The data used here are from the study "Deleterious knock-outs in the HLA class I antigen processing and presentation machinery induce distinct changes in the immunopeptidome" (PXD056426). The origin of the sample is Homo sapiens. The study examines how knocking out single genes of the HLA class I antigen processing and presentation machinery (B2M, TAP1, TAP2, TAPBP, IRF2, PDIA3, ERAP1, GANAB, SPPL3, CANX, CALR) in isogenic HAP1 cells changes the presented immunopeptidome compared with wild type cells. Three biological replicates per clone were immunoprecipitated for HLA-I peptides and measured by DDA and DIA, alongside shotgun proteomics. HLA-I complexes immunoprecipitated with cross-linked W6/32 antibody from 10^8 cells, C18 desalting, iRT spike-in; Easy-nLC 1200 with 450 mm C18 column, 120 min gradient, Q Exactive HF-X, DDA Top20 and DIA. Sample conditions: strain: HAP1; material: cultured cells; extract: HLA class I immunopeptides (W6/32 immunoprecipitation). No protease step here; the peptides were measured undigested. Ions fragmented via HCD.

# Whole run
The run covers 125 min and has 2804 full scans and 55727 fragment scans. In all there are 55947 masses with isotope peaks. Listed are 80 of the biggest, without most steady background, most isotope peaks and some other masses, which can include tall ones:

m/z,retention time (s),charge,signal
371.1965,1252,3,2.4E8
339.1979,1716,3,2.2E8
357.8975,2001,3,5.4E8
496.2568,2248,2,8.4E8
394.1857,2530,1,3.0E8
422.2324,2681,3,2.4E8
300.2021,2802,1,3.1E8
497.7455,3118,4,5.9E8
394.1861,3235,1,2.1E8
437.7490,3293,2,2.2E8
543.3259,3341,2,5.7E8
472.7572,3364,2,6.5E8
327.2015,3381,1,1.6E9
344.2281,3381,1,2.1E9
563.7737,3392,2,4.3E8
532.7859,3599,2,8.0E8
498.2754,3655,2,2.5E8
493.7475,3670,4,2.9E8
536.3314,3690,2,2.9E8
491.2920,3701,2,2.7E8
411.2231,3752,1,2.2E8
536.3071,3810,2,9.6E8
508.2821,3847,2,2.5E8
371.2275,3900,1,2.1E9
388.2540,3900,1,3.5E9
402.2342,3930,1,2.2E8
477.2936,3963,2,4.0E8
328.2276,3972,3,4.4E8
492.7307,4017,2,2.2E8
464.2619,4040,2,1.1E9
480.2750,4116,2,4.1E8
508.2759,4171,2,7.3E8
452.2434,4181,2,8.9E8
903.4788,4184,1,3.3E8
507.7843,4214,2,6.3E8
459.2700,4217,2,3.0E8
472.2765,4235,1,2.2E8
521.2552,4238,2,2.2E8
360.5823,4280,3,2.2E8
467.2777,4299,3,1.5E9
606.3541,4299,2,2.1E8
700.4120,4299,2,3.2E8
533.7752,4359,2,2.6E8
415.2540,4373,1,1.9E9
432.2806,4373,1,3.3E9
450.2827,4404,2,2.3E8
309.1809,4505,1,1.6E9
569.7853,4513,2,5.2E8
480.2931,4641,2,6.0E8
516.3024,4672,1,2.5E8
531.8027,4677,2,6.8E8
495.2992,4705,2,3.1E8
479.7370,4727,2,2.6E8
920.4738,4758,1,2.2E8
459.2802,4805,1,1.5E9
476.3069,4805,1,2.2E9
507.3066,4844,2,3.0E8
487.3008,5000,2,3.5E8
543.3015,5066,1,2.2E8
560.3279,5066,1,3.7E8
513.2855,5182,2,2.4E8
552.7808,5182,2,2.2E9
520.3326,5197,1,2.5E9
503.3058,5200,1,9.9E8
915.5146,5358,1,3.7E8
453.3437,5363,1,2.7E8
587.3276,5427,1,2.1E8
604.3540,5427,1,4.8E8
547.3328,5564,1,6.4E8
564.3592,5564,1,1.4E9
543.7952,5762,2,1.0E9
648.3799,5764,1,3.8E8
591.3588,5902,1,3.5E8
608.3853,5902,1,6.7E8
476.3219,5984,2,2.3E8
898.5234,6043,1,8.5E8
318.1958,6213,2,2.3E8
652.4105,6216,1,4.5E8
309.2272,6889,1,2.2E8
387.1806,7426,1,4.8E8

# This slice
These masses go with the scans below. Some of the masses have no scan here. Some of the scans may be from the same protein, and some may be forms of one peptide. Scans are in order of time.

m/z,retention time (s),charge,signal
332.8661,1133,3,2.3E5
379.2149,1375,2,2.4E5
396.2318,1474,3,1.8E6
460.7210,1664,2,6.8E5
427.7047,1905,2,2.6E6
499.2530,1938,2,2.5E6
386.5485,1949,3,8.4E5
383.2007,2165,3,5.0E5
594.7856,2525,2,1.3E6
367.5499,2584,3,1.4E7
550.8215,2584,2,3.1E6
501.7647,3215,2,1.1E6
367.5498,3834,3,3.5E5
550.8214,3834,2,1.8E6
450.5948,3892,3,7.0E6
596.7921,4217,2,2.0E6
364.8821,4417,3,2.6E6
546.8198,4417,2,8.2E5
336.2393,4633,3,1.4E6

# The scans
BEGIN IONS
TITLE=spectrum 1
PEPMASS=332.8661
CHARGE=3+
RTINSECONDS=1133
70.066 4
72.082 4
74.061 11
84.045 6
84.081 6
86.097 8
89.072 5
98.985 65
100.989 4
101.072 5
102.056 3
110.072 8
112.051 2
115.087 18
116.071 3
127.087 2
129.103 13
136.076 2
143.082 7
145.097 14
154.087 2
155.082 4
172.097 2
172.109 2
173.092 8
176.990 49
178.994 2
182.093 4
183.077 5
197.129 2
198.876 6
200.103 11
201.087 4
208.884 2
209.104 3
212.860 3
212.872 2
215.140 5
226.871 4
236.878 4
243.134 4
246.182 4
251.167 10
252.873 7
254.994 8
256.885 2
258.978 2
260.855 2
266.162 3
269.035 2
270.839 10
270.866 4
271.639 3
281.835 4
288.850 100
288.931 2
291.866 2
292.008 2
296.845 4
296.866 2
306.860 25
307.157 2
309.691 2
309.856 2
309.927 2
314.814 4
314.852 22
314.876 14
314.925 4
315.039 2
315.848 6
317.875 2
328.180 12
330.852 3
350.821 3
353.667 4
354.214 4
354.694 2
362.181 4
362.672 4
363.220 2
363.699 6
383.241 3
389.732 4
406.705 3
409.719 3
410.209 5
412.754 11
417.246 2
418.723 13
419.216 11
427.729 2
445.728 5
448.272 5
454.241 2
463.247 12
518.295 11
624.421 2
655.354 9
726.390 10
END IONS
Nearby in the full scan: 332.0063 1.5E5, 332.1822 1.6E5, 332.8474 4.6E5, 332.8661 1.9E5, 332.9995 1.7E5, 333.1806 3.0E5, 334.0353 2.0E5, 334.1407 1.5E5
Peptide candidates:
1. TAAEKLHKV 90%
Assignments: 72.082 (Imm-V); 74.061 (a1); 84.045 (Imm-E-H2O); 84.081 (Imm-K-NH3); 86.097 (Imm-L/I); 102.056 (Imm-E); 110.072 (Imm-H); 145.097 (a2); 155.082 (b2-H2O); 173.092 (b2); 246.182 (y2); 383.241 (y3); 412.754 (y7++); 448.272 (y8++); 624.421 (y5)
Likely co-fragmented peptide: AAQAHTREL, charge 3, m/z 332.85; its peaks: 143.082 (b2); 417.246 (y3); 518.295 (y4); 655.354 (y5); 726.390 (y6)

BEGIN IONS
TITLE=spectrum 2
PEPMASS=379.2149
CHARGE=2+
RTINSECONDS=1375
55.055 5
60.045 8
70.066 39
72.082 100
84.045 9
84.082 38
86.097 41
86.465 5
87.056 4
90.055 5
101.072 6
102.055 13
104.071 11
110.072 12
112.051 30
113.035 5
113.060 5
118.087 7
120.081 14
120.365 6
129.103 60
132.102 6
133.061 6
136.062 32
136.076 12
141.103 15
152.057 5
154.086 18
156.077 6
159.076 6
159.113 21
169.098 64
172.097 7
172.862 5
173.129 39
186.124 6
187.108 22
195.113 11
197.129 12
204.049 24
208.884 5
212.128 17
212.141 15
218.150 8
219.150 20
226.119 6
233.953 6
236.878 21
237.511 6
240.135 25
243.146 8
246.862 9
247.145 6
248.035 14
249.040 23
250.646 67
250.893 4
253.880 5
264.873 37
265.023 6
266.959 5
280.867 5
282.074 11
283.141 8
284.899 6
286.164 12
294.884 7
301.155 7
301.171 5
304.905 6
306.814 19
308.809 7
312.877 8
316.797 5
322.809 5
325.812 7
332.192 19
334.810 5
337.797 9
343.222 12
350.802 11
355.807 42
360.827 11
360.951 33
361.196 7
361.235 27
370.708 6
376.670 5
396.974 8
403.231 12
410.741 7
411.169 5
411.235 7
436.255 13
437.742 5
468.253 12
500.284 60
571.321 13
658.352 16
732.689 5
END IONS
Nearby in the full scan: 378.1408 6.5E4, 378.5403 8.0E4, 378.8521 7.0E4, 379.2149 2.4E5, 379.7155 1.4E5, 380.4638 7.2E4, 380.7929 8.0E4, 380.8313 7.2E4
Peptide candidates:
1. VSAPAGGKA 98%
Assignments: 60.045 (Imm-S); 70.066 (Imm-P); 72.082 (Imm-V); 84.082 (Imm-K-NH3); 90.055 (y1); 159.113 (a2); 169.098 (b2-H2O); 187.108 (b2); 218.150 (y2); 226.119 (int. PAG); 240.135 (b3-H2O); 243.146 (int. GGK); 250.646 (y6++); 283.141 (int. PAGG); 286.164 (y7++); 332.192 (y4); 403.231 (y5); 411.235 (int. PAGGK); 500.284 (y6); 571.321 (y7); 658.352 (y8)

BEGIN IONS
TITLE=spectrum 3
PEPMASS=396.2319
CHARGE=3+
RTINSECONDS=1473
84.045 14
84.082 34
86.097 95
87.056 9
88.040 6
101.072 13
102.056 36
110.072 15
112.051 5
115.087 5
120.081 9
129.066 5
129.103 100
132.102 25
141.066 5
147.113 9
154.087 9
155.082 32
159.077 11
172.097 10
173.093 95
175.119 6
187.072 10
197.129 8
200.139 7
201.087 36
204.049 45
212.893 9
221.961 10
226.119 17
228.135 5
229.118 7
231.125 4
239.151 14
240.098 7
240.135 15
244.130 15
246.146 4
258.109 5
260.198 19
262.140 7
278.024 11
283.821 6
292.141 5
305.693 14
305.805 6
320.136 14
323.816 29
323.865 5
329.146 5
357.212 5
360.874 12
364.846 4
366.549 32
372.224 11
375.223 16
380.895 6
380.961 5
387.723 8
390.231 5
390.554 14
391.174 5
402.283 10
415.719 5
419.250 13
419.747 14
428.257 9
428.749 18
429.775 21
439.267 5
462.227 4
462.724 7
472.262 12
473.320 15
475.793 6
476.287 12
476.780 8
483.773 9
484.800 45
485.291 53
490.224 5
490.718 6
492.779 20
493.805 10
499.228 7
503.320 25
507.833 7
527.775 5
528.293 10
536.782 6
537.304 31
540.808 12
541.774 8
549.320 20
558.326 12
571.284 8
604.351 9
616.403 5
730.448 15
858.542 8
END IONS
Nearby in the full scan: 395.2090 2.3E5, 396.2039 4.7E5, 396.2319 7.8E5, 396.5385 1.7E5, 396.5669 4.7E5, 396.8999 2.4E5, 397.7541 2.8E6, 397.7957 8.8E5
Peptide candidates:
1. AEQKNIKDKL 99%
Assignments: 84.045 (Imm-E-H2O); 84.082 (Imm-K-NH3); 86.097 (Imm-L/I); 87.056 (Imm-N); 88.040 (Imm-D); 101.072 (Imm-Q); 102.056 (Imm-E); 132.102 (y1); 173.093 (a2); 201.087 (b2); 260.198 (y2); 329.146 (b3); 357.212 (y3-H2O); 372.224 (int. KDK); 375.223 (y3); 390.231 (p-H2O+++); 390.554 (p-NH3+++); 429.775 (y7++); 484.800 (y8-H2O++); 485.291 (y8-NH3++); 493.805 (y8++); 503.320 (y4); 528.293 (b9++); 549.320 (y9-H2O++); 558.326 (y9++); 571.284 (b5); 616.403 (y5); 730.448 (y6); 858.542 (y7)

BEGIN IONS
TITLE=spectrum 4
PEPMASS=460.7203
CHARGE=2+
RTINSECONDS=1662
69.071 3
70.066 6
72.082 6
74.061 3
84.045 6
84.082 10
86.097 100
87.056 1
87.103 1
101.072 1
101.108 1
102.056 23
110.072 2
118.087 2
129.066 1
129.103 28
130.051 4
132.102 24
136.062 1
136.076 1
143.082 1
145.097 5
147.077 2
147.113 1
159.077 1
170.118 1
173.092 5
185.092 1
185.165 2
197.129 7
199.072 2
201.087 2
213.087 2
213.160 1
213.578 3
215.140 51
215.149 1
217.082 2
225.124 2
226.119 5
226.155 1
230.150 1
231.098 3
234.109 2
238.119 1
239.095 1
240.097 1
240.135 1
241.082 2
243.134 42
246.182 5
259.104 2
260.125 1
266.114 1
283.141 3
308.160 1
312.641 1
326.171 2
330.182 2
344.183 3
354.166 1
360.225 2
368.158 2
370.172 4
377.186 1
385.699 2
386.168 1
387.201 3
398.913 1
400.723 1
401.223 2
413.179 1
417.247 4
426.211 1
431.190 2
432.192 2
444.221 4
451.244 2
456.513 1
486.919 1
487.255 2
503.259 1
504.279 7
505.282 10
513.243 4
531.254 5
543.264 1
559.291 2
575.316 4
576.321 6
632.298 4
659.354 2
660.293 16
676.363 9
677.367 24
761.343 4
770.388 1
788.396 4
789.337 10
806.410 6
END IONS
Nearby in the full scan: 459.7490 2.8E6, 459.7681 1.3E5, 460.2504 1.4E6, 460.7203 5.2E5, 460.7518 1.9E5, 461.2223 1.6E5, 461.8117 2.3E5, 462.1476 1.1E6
Peptide candidates:
1. REASSEEL 90%
Assignments: 84.045 (Imm-E-H2O); 86.097 (Imm-L/I); 102.056 (Imm-E); 132.102 (y1); 243.134 (y2-H2O); 386.168 (b7-H2O++); 426.211 (b4-H2O); 444.221 (b4); 503.259 (a5); 513.243 (b5-H2O); 531.254 (b5); 632.298 (a6); 660.293 (b6); 761.343 (a7); 789.337 (b7)

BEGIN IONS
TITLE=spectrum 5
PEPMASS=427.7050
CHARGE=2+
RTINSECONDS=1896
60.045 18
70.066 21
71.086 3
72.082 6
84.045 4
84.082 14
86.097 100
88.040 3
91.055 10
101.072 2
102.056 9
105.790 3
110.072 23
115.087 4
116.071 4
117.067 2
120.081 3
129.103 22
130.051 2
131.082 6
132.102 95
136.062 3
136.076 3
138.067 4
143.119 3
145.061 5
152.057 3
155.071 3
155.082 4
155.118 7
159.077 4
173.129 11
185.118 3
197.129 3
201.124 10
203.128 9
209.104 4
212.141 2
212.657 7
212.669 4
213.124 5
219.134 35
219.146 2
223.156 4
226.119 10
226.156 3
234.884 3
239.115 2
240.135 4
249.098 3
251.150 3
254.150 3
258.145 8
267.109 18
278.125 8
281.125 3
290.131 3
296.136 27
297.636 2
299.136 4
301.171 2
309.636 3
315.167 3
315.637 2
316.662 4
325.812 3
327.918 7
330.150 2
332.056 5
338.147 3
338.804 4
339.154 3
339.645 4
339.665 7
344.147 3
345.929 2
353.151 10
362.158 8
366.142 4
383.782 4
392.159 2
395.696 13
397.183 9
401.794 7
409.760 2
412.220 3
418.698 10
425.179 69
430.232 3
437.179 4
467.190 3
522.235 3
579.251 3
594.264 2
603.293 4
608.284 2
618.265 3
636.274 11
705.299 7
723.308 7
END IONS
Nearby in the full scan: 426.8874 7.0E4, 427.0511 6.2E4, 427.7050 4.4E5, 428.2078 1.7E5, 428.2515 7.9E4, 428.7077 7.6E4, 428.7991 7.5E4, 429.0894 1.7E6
Peptide candidates:
1. SAHEPGGSL 99%
Assignments: 60.045 (a1); 70.066 (Imm-P); 84.045 (Imm-E-H2O); 86.097 (Imm-L/I); 102.056 (Imm-E); 110.072 (Imm-H); 117.067 (int. GS-CO); 131.082 (a2); 132.102 (y1); 145.061 (int. GS); 155.082 (int. PG); 159.077 (b2); 201.124 (y2-H2O); 209.104 (int. AH); 219.134 (y2); 239.115 (int. HE-CO); 249.098 (int. HE-H2O); 258.145 (y3-H2O); 267.109 (int. HE); 278.125 (b3-H2O); 281.125 (b6-H2O++); 290.131 (b6++); 296.136 (b3); 299.136 (int. PGGS); 309.636 (b7-H2O++); 315.167 (y4-H2O); 338.147 (int. AHE); 339.665 (y7-H2O++); 353.151 (b8-H2O++); 362.158 (b8++); 397.183 (a4); 412.220 (y5-H2O); 418.698 (p-H2O++); 425.179 (b4); 430.232 (y5); 522.235 (b5); 579.251 (b6); 608.284 (a7); 618.265 (b7-H2O); 636.274 (b7); 705.299 (b8-H2O); 723.308 (b8)

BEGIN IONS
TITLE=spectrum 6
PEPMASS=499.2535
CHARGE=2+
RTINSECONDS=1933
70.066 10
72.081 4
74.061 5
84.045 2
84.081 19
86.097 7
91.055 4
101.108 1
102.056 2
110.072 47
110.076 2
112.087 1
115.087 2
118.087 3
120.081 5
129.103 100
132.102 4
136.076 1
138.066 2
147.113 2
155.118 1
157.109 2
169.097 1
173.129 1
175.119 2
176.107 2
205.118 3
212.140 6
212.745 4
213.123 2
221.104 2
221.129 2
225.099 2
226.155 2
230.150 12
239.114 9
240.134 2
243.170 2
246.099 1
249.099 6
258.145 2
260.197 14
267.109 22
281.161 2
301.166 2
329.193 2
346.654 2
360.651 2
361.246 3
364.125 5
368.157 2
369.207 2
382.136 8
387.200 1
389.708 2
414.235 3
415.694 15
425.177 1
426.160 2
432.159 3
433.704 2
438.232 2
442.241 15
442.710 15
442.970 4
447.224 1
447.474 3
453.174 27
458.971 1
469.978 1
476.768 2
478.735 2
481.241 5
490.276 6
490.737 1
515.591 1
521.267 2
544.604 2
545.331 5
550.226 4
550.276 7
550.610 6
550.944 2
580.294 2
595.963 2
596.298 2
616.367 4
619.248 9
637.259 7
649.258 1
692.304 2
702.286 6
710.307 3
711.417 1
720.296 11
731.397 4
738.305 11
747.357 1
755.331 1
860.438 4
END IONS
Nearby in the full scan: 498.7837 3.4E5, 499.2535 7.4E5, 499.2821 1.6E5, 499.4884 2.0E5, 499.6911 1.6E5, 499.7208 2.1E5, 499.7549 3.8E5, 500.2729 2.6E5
Peptide candidates:
1. HEDAPSTKL 99%
Assignments: 70.066 (Imm-P); 74.061 (Imm-T); 84.045 (Imm-E-H2O); 84.081 (Imm-K-NH3); 86.097 (Imm-L/I); 101.108 (Imm-K); 102.056 (Imm-E); 110.072 (Imm-H); 132.102 (y1); 169.097 (int. AP); 212.140 (int. TK-H2O); 230.150 (int. TK); 239.114 (a2); 243.170 (y2-NH3); 249.099 (b2-H2O); 260.197 (y2); 267.109 (b2); 360.651 (b7-H2O++); 361.246 (y3); 364.125 (b3-H2O); 382.136 (b3); 414.235 (int. PSTK); 425.177 (a4); 433.704 (b8++); 453.174 (b4); 490.737 (p-NH3++); 545.331 (y5); 550.226 (b5); 616.367 (y6); 619.248 (b6-H2O); 637.259 (b6); 710.307 (a7); 720.296 (b7-H2O); 731.397 (y7); 738.305 (b7); 860.438 (y8)

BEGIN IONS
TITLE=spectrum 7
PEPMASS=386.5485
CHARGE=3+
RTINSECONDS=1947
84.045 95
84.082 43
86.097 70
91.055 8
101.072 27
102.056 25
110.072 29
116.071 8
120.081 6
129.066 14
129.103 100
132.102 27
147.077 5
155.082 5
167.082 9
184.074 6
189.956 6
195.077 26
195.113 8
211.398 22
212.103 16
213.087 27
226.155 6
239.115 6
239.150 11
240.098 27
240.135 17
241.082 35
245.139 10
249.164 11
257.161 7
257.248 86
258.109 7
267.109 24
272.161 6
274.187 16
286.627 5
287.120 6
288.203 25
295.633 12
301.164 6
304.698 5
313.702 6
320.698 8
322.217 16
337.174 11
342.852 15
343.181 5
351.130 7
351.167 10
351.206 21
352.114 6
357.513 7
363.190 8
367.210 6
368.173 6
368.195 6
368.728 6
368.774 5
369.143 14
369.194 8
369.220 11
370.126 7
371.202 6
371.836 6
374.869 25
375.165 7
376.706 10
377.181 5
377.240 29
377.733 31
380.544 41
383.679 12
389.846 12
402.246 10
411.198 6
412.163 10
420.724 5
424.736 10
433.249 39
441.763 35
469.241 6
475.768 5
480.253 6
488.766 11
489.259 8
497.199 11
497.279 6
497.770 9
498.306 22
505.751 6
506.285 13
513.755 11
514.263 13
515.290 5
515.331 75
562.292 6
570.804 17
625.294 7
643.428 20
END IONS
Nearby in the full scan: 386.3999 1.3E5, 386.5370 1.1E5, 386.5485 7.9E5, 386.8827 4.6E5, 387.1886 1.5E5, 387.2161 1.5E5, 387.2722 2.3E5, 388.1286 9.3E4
Peptide candidates:
1. QEEQKQVRL 99%
Assignments: 84.045 (Imm-E-H2O); 84.082 (Imm-K-NH3); 86.097 (Imm-L/I); 101.072 (a1); 102.056 (Imm-E); 132.102 (y1); 240.098 (b2-H2O); 241.082 (b2-NH3); 258.109 (b2); 288.203 (y2); 313.702 (y5-NH3++); 322.217 (y5++); 369.143 (b3-H2O); 370.126 (b3-NH3); 377.181 (b6-H2O++); 377.733 (y6-NH3++); 380.544 (p-H2O+++); 441.763 (y7-H2O++); 497.199 (b4-H2O); 498.306 (y4-NH3); 506.285 (y8-H2O++); 514.263 (int. EQKQ); 515.290 (y8++); 515.331 (y4); 625.294 (b5-H2O); 643.428 (y5)

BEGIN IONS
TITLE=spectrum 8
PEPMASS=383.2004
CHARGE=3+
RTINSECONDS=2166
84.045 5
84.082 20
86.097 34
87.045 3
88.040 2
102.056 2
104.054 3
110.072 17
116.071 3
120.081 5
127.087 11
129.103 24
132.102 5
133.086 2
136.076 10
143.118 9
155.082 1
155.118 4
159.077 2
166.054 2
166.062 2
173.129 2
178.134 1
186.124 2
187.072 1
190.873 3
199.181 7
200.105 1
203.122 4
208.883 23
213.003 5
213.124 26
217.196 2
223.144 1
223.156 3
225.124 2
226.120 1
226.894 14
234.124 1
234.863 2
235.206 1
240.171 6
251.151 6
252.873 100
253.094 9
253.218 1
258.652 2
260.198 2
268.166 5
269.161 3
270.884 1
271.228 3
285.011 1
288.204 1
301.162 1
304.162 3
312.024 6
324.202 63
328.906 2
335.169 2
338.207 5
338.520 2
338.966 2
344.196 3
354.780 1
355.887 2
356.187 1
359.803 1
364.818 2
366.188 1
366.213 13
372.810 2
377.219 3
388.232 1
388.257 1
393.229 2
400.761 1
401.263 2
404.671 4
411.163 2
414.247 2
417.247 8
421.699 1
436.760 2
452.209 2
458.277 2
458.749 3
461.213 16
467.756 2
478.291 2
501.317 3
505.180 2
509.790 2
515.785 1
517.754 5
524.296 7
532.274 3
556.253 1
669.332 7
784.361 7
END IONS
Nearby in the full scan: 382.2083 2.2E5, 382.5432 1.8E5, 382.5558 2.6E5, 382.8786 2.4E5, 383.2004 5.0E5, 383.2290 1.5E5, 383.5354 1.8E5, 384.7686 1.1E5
Peptide candidates:
1. LLHDHDERL 99%
Assignments: 84.045 (Imm-E-H2O); 86.097 (Imm-L/I); 88.040 (Imm-D); 102.056 (Imm-E); 110.072 (Imm-H); 132.102 (y1); 199.181 (a2); 288.204 (y2); 335.169 (y5++); 417.247 (y3); 421.699 (b7-H2O++); 452.209 (y7-H2O++); 461.213 (y7++); 517.754 (y8++); 532.274 (y4); 669.332 (y5); 784.361 (y6)

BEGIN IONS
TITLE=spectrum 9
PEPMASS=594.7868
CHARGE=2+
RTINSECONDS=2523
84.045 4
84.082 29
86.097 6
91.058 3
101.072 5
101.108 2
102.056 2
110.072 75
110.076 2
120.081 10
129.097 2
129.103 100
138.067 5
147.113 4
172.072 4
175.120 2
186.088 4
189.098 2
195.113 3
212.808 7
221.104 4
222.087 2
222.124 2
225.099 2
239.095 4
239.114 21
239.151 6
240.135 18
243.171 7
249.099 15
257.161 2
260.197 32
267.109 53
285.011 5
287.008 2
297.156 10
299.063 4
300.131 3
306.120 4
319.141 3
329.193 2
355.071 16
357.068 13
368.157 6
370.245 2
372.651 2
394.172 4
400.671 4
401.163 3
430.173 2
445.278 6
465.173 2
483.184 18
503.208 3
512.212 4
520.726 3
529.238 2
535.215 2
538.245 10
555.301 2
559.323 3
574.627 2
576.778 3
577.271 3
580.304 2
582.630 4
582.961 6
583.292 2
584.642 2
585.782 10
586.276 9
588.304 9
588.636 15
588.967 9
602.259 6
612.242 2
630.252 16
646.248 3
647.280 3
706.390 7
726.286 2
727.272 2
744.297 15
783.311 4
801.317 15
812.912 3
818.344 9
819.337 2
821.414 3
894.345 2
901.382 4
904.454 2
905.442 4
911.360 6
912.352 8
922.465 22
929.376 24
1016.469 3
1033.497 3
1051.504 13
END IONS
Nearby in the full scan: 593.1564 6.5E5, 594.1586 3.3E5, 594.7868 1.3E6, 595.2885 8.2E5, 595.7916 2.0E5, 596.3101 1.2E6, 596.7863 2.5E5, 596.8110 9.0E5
Peptide candidates:
1. HETDFNGQKL 99%
Assignments: 84.045 (Imm-E-H2O); 84.082 (Imm-K-NH3); 86.097 (Imm-L/I); 101.072 (Imm-Q); 101.108 (Imm-K); 102.056 (Imm-E); 110.072 (Imm-H); 120.081 (Imm-F); 172.072 (int. NG); 186.088 (int. GQ); 239.114 (a2); 243.171 (y2-NH3); 249.099 (b2-H2O); 257.161 (int. QK); 260.197 (y2); 267.109 (b2); 300.131 (int. NGQ); 319.141 (int. FNG); 368.157 (b3); 370.245 (y3-H2O); 372.651 (b6++); 401.163 (b7++); 445.278 (y4); 465.173 (b4-H2O); 483.184 (b4); 520.726 (b9-NH3++); 529.238 (b9++); 559.323 (y5); 585.782 (p-H2O++); 586.276 (p-NH3++); 602.259 (a5); 612.242 (b5-H2O); 630.252 (b5); 706.390 (y6); 726.286 (b6-H2O); 727.272 (b6-NH3); 744.297 (b6); 783.311 (b7-H2O); 801.317 (b7); 821.414 (y7); 901.382 (a8); 904.454 (y8-H2O); 905.442 (y8-NH3); 911.360 (b8-H2O); 912.352 (b8-NH3); 922.465 (y8); 929.376 (b8); 1033.497 (y9-H2O); 1051.504 (y9)

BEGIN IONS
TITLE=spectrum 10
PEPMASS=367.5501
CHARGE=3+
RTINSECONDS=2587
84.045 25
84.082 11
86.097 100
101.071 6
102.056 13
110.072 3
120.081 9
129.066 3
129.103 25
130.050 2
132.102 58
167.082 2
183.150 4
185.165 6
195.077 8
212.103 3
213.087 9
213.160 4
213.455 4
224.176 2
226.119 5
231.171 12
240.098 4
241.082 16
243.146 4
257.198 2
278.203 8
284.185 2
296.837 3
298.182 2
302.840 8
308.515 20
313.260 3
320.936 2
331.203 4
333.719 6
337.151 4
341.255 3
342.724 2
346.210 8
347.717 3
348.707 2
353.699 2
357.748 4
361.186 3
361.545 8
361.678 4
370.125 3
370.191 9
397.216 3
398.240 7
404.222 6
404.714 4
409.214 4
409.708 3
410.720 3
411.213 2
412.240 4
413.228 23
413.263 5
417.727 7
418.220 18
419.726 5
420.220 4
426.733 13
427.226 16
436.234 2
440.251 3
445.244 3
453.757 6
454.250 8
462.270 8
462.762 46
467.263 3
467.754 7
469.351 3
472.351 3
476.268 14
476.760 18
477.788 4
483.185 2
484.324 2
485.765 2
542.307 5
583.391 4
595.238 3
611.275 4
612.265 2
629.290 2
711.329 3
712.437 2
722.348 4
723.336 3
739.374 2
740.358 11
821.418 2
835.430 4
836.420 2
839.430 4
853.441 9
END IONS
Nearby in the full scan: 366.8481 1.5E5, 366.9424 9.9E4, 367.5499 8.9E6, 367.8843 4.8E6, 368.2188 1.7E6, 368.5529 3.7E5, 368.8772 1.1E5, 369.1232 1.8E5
Peptide candidates:
1. QEENKKIVL 99%
Assignments: 84.045 (Imm-E-H2O); 84.082 (Imm-K-NH3); 86.097 (Imm-L/I); 101.071 (a1); 102.056 (Imm-E); 132.102 (y1); 213.160 (y2-H2O); 231.171 (y2); 240.098 (b2-H2O); 241.082 (b2-NH3); 243.146 (int. NK); 257.198 (int. KK); 341.255 (int. KIV); 357.748 (y6++); 361.545 (p-H2O+++); 370.125 (b3-NH3); 370.191 (b6-H2O++); 413.263 (y7-H2O++); 426.733 (b7-H2O++); 427.226 (b7-NH3++); 469.351 (int. KKIV); 472.351 (y4); 476.268 (b8-H2O++); 476.760 (b8-NH3++); 477.788 (y8-H2O++); 483.185 (b4-H2O); 484.324 (int. NKKI); 611.275 (b5-H2O); 612.265 (b5-NH3); 629.290 (b5); 739.374 (b6-H2O); 740.358 (b6-NH3); 853.441 (b7-NH3)

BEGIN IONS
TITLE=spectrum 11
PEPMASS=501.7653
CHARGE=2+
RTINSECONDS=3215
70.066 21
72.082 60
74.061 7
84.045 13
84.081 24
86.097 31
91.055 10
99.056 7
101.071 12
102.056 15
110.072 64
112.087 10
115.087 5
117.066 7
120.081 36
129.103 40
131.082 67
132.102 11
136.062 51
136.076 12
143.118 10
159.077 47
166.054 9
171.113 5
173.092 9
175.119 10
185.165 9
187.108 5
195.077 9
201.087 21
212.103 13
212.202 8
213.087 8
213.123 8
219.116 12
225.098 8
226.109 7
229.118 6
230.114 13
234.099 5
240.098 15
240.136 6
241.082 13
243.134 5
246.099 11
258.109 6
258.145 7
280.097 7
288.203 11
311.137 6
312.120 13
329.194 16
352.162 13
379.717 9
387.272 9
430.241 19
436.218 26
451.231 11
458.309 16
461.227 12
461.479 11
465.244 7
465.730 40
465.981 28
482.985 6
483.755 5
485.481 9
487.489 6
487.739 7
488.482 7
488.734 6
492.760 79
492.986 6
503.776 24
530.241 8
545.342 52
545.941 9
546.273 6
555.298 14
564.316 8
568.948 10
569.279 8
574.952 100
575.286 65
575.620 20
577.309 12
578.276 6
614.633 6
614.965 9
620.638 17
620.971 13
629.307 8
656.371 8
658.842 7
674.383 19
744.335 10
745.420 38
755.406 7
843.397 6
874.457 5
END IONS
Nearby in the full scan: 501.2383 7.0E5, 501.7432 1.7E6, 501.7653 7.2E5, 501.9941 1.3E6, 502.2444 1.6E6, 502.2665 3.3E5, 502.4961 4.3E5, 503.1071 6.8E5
Peptide candidates:
1. QEAESAVRL 99%
Assignments: 72.082 (Imm-V); 84.045 (Imm-E-H2O); 86.097 (Imm-L/I); 101.071 (a1); 102.056 (Imm-E); 112.087 (Imm-R-NH3); 132.102 (y1); 230.114 (a2); 240.098 (b2-H2O); 240.136 (int. SAV-H2O); 241.082 (b2-NH3); 258.109 (b2); 258.145 (int. SAV); 288.203 (y2); 311.137 (b3-H2O); 312.120 (b3-NH3); 387.272 (y3); 436.218 (b8++); 458.309 (y4); 492.760 (p-H2O++); 545.342 (y5); 656.371 (y6-H2O); 674.383 (y6); 745.420 (y7); 874.457 (y8)

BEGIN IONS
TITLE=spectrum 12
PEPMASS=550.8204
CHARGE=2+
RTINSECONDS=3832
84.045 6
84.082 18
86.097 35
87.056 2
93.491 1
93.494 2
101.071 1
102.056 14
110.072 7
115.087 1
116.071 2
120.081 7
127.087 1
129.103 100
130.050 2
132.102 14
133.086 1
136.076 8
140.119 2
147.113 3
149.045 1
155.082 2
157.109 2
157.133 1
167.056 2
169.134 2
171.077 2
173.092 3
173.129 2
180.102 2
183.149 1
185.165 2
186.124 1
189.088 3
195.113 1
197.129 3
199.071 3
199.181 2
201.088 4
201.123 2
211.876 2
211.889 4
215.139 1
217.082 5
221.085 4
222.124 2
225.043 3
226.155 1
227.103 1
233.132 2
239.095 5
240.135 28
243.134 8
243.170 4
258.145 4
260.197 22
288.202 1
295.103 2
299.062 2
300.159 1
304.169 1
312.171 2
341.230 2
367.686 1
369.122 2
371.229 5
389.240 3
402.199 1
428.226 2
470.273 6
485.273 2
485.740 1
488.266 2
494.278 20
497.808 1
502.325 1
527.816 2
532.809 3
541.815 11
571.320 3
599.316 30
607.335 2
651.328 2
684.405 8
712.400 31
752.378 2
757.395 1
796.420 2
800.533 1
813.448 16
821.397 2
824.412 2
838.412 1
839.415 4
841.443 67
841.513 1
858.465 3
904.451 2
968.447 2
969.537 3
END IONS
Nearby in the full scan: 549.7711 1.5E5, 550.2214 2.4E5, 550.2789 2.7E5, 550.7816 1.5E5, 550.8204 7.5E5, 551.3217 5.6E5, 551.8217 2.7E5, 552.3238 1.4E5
Peptide candidates:
1. RLAEEIEKL 99%
Assignments: 84.045 (Imm-E-H2O); 84.082 (Imm-K-NH3); 86.097 (Imm-L/I); 102.056 (Imm-E); 132.102 (y1); 173.092 (int. AE-CO); 201.088 (int. AE); 215.139 (int. EI-CO); 240.135 (int. EK-H2O); 243.134 (int. EI); 243.170 (y2-NH3); 258.145 (int. EK); 260.197 (y2); 300.159 (b5++); 341.230 (b3); 371.229 (y3-H2O); 389.240 (y3); 470.273 (b4); 485.273 (b8++); 502.325 (y4); 541.815 (p-H2O++); 571.320 (a5); 599.316 (b5); 684.405 (a6); 712.400 (b6); 813.448 (a7); 824.412 (b7-NH3); 841.443 (b7); 969.537 (b8)

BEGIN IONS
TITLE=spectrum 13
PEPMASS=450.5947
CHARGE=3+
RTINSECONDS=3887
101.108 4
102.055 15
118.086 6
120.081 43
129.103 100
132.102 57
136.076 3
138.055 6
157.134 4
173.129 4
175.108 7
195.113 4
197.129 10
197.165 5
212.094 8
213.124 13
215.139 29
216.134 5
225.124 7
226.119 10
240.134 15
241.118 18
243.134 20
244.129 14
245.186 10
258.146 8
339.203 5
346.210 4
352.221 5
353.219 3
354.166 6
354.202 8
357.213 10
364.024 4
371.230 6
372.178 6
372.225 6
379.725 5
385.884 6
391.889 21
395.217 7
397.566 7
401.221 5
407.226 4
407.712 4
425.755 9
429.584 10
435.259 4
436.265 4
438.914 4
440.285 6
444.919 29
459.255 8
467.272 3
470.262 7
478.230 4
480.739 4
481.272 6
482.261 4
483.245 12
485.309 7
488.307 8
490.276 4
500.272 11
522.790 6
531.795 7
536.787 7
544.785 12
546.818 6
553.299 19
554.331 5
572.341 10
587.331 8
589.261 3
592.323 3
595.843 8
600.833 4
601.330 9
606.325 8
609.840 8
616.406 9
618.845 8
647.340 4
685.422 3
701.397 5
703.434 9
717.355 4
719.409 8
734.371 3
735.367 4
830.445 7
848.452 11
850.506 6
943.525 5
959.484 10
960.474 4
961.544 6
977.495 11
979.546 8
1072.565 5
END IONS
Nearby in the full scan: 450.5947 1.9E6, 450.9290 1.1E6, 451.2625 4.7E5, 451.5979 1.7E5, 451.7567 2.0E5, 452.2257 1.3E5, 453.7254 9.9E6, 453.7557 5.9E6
Peptide candidates:
1. KELEFSKDKIL 99%
Assignments: 101.108 (a1); 102.055 (Imm-E); 120.081 (Imm-F); 132.102 (y1); 215.139 (int. EL-CO); 216.134 (int. SK); 225.124 (int. EL-H2O); 240.134 (b2-H2O); 241.118 (b2-NH3); 243.134 (int. EL); 244.129 (int. KD); 245.186 (y2); 258.146 (b2); 352.221 (y6++); 353.219 (b3-H2O); 354.166 (int. ELE-H2O); 354.202 (b3-NH3); 357.213 (int. DKI); 371.230 (b3); 372.178 (int. ELE); 372.225 (int. KDK); 425.755 (y7++); 444.919 (p-NH3+++); 459.255 (int. SKDK); 478.230 (int. FSKD); 480.739 (b8-NH3++); 481.272 (y8-H2O++); 482.261 (b4-H2O); 483.245 (b4-NH3); 485.309 (int. KDKI); 488.307 (y4); 490.276 (y8++); 500.272 (b4); 544.785 (b9-NH3++); 546.818 (y9++); 553.299 (b9++); 600.833 (b10-H2O++); 601.330 (b10-NH3++); 609.840 (b10++); 616.406 (y5); 647.340 (b5); 685.422 (y6-H2O); 703.434 (y6); 734.371 (b6); 850.506 (y7); 959.484 (b8-H2O); 960.474 (b8-NH3); 961.544 (y8-H2O); 977.495 (b8); 979.546 (y8)

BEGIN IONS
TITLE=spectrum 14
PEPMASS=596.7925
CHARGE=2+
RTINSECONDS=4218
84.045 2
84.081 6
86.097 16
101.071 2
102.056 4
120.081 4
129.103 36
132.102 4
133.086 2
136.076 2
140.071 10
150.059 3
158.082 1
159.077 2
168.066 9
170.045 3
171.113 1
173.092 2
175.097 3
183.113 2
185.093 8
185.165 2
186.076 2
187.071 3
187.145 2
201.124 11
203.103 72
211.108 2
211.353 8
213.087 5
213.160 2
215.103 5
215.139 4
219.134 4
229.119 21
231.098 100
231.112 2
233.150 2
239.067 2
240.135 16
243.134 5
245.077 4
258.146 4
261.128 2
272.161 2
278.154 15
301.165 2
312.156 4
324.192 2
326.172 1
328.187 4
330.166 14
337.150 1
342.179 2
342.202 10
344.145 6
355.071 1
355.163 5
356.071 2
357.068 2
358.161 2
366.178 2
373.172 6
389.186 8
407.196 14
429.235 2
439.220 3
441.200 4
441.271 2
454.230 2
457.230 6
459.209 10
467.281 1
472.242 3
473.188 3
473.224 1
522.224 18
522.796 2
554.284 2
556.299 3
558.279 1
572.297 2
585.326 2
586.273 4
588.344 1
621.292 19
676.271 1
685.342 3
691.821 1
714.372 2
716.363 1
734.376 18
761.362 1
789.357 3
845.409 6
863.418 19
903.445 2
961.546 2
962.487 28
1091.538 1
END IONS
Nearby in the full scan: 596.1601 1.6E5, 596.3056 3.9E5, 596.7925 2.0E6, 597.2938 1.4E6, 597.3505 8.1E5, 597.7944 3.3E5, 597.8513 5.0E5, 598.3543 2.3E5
Peptide candidates:
1. TEVEIVDEKM 99%
Assignments: 84.045 (Imm-E-H2O); 84.081 (Imm-K-NH3); 86.097 (Imm-L/I); 102.056 (Imm-E); 150.059 (y1); 185.165 (int. IV-CO); 201.124 (int. EV-CO); 203.103 (a2); 211.108 (int. EV-H2O); 213.087 (b2-H2O); 213.160 (int. IV); 215.103 (int. VD); 215.139 (int. EI-CO); 229.119 (int. EV); 231.098 (b2); 240.135 (int. EK-H2O); 243.134 (int. EI); 245.077 (int. DE); 258.146 (int. EK); 261.128 (y2-NH3); 278.154 (y2); 312.156 (b3-H2O); 324.192 (int. VEI-H2O); 328.187 (int. IVD); 330.166 (b3); 342.202 (int. VEI); 344.145 (int. VDE); 355.163 (int. DEK-H2O); 358.161 (int. EVE); 373.172 (int. DEK); 389.186 (y3-H2O); 407.196 (y3); 441.200 (b4-H2O); 441.271 (int. VEIV); 457.230 (int. EIVD); 459.209 (b4); 472.242 (int. VDEK); 522.224 (y4); 554.284 (b5-H2O); 572.297 (b5); 621.292 (y5); 716.363 (y6-H2O); 734.376 (y6); 845.409 (y7-H2O); 863.418 (y7); 962.487 (y8); 1091.538 (y9)

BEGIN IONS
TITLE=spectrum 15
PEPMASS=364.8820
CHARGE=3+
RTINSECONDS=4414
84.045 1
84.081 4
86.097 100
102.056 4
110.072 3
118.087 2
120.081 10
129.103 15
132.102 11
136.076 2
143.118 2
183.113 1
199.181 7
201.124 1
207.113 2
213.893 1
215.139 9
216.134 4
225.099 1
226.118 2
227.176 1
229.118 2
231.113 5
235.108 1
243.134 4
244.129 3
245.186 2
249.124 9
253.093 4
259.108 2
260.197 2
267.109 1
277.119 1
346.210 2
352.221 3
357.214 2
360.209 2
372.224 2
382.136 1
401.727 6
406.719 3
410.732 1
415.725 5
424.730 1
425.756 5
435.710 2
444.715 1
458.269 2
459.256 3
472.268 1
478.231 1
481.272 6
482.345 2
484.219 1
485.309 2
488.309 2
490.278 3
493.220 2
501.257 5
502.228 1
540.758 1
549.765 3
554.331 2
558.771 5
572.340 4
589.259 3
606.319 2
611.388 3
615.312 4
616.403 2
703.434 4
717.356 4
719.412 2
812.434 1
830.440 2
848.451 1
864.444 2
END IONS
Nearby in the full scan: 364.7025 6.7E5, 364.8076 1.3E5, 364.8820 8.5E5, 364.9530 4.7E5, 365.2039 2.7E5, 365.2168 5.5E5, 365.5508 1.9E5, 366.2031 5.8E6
Against scan 13, this peptide measures about 257.14 Da lighter. Shared peaks include scan 13's y1, y2, y4, y5, y6, y6++, y7++ and y8++. Shifted by that mass, divided by the ion's charge: scan 13's b4 to 243.134 (b2 here), b9++ to 424.730 (b7++ here), b10++ to 481.272 (b8++ here).
Peptide candidates:
1. LEFSKDKIL 99%
Assignments: 84.045 (Imm-E-H2O); 84.081 (Imm-K-NH3); 86.097 (Imm-L/I); 102.056 (Imm-E); 120.081 (Imm-F); 132.102 (y1); 207.113 (int. FS-CO); 215.139 (a2); 216.134 (int. SK); 227.176 (y2-H2O); 235.108 (int. FS); 243.134 (b2); 244.129 (int. KD); 245.186 (y2); 249.124 (int. EF-CO); 259.108 (int. EF-H2O); 277.119 (int. EF); 352.221 (y6++); 357.214 (int. DKI); 372.224 (int. KDK); 415.725 (b7-H2O++); 424.730 (b7++); 425.756 (y7++); 459.256 (int. SKDK); 472.268 (b8-H2O++); 478.231 (int. FSKD); 481.272 (b8++); 485.309 (int. KDKI); 488.309 (y4); 490.278 (y8++); 616.403 (y5); 703.434 (y6); 830.440 (b7-H2O); 848.451 (b7)

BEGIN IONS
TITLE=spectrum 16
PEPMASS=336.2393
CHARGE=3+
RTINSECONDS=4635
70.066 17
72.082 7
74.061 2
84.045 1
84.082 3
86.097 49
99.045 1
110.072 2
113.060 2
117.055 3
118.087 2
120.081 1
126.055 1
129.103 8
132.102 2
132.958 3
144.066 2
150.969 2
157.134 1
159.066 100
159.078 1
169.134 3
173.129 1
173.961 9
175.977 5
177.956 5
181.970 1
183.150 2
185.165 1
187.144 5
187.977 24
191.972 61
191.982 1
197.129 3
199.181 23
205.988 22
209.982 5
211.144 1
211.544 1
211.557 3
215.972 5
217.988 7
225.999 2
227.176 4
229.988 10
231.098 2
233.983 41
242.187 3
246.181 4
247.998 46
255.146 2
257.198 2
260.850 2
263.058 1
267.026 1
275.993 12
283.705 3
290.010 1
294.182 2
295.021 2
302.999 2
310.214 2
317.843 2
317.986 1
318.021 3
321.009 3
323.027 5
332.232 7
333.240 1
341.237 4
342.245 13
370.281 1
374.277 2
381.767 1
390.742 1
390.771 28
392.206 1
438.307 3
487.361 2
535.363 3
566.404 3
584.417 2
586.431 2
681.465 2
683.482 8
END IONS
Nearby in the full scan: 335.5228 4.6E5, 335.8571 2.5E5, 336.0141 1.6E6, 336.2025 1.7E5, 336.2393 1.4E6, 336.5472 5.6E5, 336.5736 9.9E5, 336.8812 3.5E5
Peptide candidates:
1. LLPPVLKKV 99%
Assignments: 70.066 (Imm-P); 72.082 (Imm-V); 84.082 (Imm-K-NH3); 86.097 (Imm-L/I); 118.087 (y1); 199.181 (a2); 227.176 (b2); 246.181 (y2); 260.850 (y7+++); 294.182 (int. PPV); 310.214 (int. PVL); 342.245 (y6++); 370.281 (int. LKK); 374.277 (y3); 390.771 (y7++); 438.307 (int. PVLK); 487.361 (y4); 535.363 (int. PPVLK); 566.404 (int. PVLKK); 586.431 (y5); 683.482 (y6)

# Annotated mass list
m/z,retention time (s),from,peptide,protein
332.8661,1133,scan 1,TAAEKLHKV,ACY1
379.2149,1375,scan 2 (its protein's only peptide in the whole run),VSAPAGGKA,SEMA4B (rests on one peptide)
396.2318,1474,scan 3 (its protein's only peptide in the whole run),AEQKNIKDKL,PHF14 (rests on one peptide)
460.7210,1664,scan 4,REASSEEL,DNAJC11
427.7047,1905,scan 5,SAHEPGGSL,TCF20
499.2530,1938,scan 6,HEDAPSTKL,PHLDB1
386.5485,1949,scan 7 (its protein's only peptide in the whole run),QEEQKQVRL,CCDC34 (rests on one peptide)
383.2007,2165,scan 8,LLHDHDERL,ACY1
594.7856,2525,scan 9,HETDFNGQKL,RCAN3
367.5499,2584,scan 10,QEENKKIVL,CDKAL1
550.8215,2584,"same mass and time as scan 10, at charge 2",QEENKKIVL,CDKAL1
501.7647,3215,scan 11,QEAESAVRL,DNAJC11
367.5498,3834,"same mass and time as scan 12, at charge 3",RLAEEIEKL,PPFIA2
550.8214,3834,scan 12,RLAEEIEKL,PPFIA2
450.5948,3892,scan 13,KELEFSKDKIL,YME1L1
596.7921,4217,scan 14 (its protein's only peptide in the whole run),TEVEIVDEKM,LARP1B (rests on one peptide)
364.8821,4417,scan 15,LEFSKDKIL,YME1L1
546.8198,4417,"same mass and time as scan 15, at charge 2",LEFSKDKIL,YME1L1
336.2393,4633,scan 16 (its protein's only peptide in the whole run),LLPPVLKKV,CARMIL1 (rests on one peptide)

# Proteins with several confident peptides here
- Scans 1 and 8: 2 peptides of Aminoacylase-1 (ACY1, Q03154). These scans cover residues 214-222 and 371-379 of its 408 residues.
- Scans 4 and 11: 2 peptides of DnaJ homolog subfamily C member 11 (DNAJC11, Q9NVH1). These scans cover residues 23-30 and 436-444 of its 559 residues.
- Scans 13 and 15: 2 peptides of ATP-dependent zinc metalloprotease YME1L1 (YME1L1, Q96TA2). These scans cover residues 568-578 of its 773 residues.